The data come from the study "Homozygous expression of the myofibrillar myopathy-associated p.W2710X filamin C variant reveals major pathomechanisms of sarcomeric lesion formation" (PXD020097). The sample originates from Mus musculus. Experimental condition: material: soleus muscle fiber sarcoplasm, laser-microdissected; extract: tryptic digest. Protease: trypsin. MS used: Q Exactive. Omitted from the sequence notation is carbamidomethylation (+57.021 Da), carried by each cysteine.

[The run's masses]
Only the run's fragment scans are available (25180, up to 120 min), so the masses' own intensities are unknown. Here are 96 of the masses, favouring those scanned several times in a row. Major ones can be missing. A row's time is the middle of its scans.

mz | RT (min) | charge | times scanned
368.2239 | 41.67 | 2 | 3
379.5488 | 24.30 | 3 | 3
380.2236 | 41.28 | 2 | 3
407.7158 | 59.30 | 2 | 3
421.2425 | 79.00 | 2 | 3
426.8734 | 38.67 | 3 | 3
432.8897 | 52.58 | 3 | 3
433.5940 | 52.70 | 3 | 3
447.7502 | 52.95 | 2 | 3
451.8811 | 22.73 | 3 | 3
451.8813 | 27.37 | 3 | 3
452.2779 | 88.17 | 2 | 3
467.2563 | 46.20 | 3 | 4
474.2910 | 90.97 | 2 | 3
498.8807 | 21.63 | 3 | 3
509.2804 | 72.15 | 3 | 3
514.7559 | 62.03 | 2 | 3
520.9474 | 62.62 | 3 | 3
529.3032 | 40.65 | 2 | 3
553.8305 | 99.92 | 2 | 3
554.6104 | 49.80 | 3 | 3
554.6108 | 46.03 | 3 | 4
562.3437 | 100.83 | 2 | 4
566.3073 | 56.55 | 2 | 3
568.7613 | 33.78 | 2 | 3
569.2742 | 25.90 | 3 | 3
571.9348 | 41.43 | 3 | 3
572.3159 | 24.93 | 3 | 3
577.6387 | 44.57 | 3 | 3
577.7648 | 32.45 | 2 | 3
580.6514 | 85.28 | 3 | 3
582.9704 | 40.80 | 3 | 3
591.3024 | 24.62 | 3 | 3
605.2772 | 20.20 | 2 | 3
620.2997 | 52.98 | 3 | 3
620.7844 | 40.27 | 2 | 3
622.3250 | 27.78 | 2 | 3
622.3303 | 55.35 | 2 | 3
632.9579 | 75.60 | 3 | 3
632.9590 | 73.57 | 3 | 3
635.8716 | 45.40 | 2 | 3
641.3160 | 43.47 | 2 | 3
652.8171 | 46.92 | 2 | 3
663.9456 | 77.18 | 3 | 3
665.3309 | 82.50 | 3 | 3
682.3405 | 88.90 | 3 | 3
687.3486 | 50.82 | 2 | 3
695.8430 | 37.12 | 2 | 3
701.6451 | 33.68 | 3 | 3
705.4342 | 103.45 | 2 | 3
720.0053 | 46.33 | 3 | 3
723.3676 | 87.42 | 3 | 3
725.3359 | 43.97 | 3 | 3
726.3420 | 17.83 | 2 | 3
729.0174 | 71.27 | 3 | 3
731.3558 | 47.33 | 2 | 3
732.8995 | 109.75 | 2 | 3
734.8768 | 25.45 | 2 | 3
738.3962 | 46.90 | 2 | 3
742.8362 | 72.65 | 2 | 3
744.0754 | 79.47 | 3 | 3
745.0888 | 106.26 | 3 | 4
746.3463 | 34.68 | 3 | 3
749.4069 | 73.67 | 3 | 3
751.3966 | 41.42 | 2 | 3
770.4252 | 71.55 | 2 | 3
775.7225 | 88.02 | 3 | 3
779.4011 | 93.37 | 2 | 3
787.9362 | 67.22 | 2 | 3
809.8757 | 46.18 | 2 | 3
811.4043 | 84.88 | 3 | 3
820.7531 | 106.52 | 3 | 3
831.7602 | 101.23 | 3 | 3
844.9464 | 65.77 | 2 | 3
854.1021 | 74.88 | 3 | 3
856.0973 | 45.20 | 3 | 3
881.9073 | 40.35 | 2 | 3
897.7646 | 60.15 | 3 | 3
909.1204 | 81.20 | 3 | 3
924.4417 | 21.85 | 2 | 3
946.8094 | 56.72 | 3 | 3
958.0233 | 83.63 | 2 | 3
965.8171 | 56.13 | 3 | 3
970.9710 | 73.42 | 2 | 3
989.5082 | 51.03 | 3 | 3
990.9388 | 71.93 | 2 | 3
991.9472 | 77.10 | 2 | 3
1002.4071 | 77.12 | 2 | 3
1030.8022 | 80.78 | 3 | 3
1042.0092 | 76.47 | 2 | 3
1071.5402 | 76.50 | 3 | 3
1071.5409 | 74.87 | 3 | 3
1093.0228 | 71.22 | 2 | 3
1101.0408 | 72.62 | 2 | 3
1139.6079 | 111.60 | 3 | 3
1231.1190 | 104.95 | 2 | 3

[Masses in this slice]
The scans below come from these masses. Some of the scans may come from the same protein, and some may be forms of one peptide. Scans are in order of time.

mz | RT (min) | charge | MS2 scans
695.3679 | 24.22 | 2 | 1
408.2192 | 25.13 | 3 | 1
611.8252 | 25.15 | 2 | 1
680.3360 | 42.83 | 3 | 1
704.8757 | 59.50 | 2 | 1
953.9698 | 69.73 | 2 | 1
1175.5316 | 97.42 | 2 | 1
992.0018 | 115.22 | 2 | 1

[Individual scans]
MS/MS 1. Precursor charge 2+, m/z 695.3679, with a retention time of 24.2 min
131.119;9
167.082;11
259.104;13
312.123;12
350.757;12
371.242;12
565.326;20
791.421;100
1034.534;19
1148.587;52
What each peak is: y3 at 371.242, y5 at 565.326, y7 at 791.421, y10 at 1034.534, y11 at 1148.587, NSG internal at 259.104
Shortlist:
- LQNSGVPEGHPVR (good)

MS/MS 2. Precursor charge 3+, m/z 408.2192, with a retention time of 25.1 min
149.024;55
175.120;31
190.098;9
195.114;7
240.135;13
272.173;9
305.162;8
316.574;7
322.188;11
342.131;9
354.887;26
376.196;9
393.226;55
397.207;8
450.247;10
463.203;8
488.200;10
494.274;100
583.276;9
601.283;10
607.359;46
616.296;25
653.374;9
What each peak is: y1 at 175.120, y2 at 322.188, y3 at 393.226, y4 at 494.274, y5 at 607.359, b4 at 488.200, b5 at 616.296, y2-NH3 at 305.162, y3-NH3 at 376.196, b3-NH3 at 342.131
Shortlist:
- KDDEKLTAFR (firm)

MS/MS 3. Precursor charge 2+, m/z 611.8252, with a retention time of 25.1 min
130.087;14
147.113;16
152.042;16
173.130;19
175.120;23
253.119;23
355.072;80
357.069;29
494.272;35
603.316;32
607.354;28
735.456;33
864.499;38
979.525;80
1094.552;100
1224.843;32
The same neutral mass as scan 2, in a different charge state and at about the same time. The peaks in common include that scan's y1, y4 and y5.
What each peak is: y1 at 175.120, y4 at 494.272, y5 at 607.354, y6 at 735.456, y7 at 864.499, y8 at 979.525, y9 at 1094.552, parent-NH3(2+) at 603.316
Shortlist:
- KDDEKLTAFR (firm)

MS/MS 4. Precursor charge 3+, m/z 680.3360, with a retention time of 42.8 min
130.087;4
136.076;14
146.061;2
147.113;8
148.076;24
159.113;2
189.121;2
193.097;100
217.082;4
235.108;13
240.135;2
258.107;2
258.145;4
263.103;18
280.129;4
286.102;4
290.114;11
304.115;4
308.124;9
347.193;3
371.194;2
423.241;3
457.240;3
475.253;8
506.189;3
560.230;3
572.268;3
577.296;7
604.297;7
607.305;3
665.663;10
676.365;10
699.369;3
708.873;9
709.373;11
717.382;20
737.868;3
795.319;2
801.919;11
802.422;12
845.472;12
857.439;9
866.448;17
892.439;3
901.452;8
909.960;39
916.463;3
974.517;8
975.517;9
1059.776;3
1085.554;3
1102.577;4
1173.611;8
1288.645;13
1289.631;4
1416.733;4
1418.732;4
What each peak is: none made
Shortlist: no reliable match

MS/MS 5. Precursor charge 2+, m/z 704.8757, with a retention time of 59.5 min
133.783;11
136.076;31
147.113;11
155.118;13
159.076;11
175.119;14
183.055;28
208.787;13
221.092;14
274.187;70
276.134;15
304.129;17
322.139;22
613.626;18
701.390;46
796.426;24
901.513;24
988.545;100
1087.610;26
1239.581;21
What each peak is: y1 at 175.119, y2 at 274.187, y6 at 701.390, y8 at 901.513, y9 at 988.545, y10 at 1087.610, b2 at 221.092, b3 at 322.139, b3-H2O at 304.129, GT internal at 159.076, Y immonium at 136.076
Shortlist:
- YGTVSSIAQLDVR (firm)

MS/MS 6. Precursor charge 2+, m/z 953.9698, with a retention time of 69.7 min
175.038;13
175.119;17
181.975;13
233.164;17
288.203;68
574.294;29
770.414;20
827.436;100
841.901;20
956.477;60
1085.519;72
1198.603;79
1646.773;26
What each peak is: y1 at 175.119, y2 at 288.203, y5 at 574.294, y7 at 770.414, y8 at 827.436, y9 at 956.477, y10 at 1085.519, y11 at 1198.603, y15 at 1646.773, a2 at 233.164
Shortlist:
- FLGNNYLEEGPVGNDIR (firm)

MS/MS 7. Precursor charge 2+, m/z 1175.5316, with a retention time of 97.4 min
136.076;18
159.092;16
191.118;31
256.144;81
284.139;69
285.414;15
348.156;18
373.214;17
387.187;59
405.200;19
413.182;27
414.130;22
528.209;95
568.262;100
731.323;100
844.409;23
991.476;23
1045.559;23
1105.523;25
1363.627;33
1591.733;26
What each peak is: y3 at 405.200, y4 at 568.262, y5 at 731.323, y6 at 844.409, y7 at 991.476, y8 at 1105.523, b3 at 348.156, y3-H2O at 387.187, a2 at 191.118, PW-CO internal at 256.144, PW internal at 284.139, EPW internal at 413.182, PWED internal at 528.209, Y immonium at 136.076, W immonium at 159.092
Shortlist:
- AFEPWEDIQENFLYYEEK (good)

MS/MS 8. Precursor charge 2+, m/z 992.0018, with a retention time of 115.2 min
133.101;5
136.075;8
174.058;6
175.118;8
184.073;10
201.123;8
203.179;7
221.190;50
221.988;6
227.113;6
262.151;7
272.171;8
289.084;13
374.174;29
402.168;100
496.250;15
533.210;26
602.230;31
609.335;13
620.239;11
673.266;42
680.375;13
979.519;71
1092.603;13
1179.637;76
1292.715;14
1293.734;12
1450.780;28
What each peak is: y1 at 175.118, y2 at 262.151, y4 at 496.250, y5 at 609.335, y6 at 680.375, y9 at 979.519, y10 at 1092.603, y11 at 1179.637, y12 at 1292.715, y14 at 1450.780, b1 at 174.058, b2 at 289.084, b3 at 402.168, b4 at 533.210, b5 at 620.239, b5-H2O at 602.230, b6-H2O at 673.266, a3 at 374.174, LS internal at 201.123
Shortlist:
- [Acetyl]-MDLMSALSLGELALSFSR (firm)

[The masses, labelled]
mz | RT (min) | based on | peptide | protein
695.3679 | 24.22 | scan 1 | LQNSGVPEGHPVR | Mypn
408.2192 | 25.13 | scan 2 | KDDEKLTAFR | Ndufb1
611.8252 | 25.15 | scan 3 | KDDEKLTAFR | Ndufb1
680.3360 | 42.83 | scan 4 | not assigned | -
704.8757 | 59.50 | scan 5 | YGTVSSIAQLDVR | Mypn
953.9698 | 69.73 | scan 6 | FLGNNYLEEGPVGNDIR | Ampd1
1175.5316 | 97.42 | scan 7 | AFEPWEDIQENFLYYEEK | Apobec2
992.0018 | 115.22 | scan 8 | [Acetyl]-MDLMSALSLGELALSFSR | Tmem38a

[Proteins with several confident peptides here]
- Scans 1 and 5: 2 peptides of Myopalladin (Mypn, Q5DTJ9). These scans cover residues 518-530 and 1173-1185 of its 1315 residues.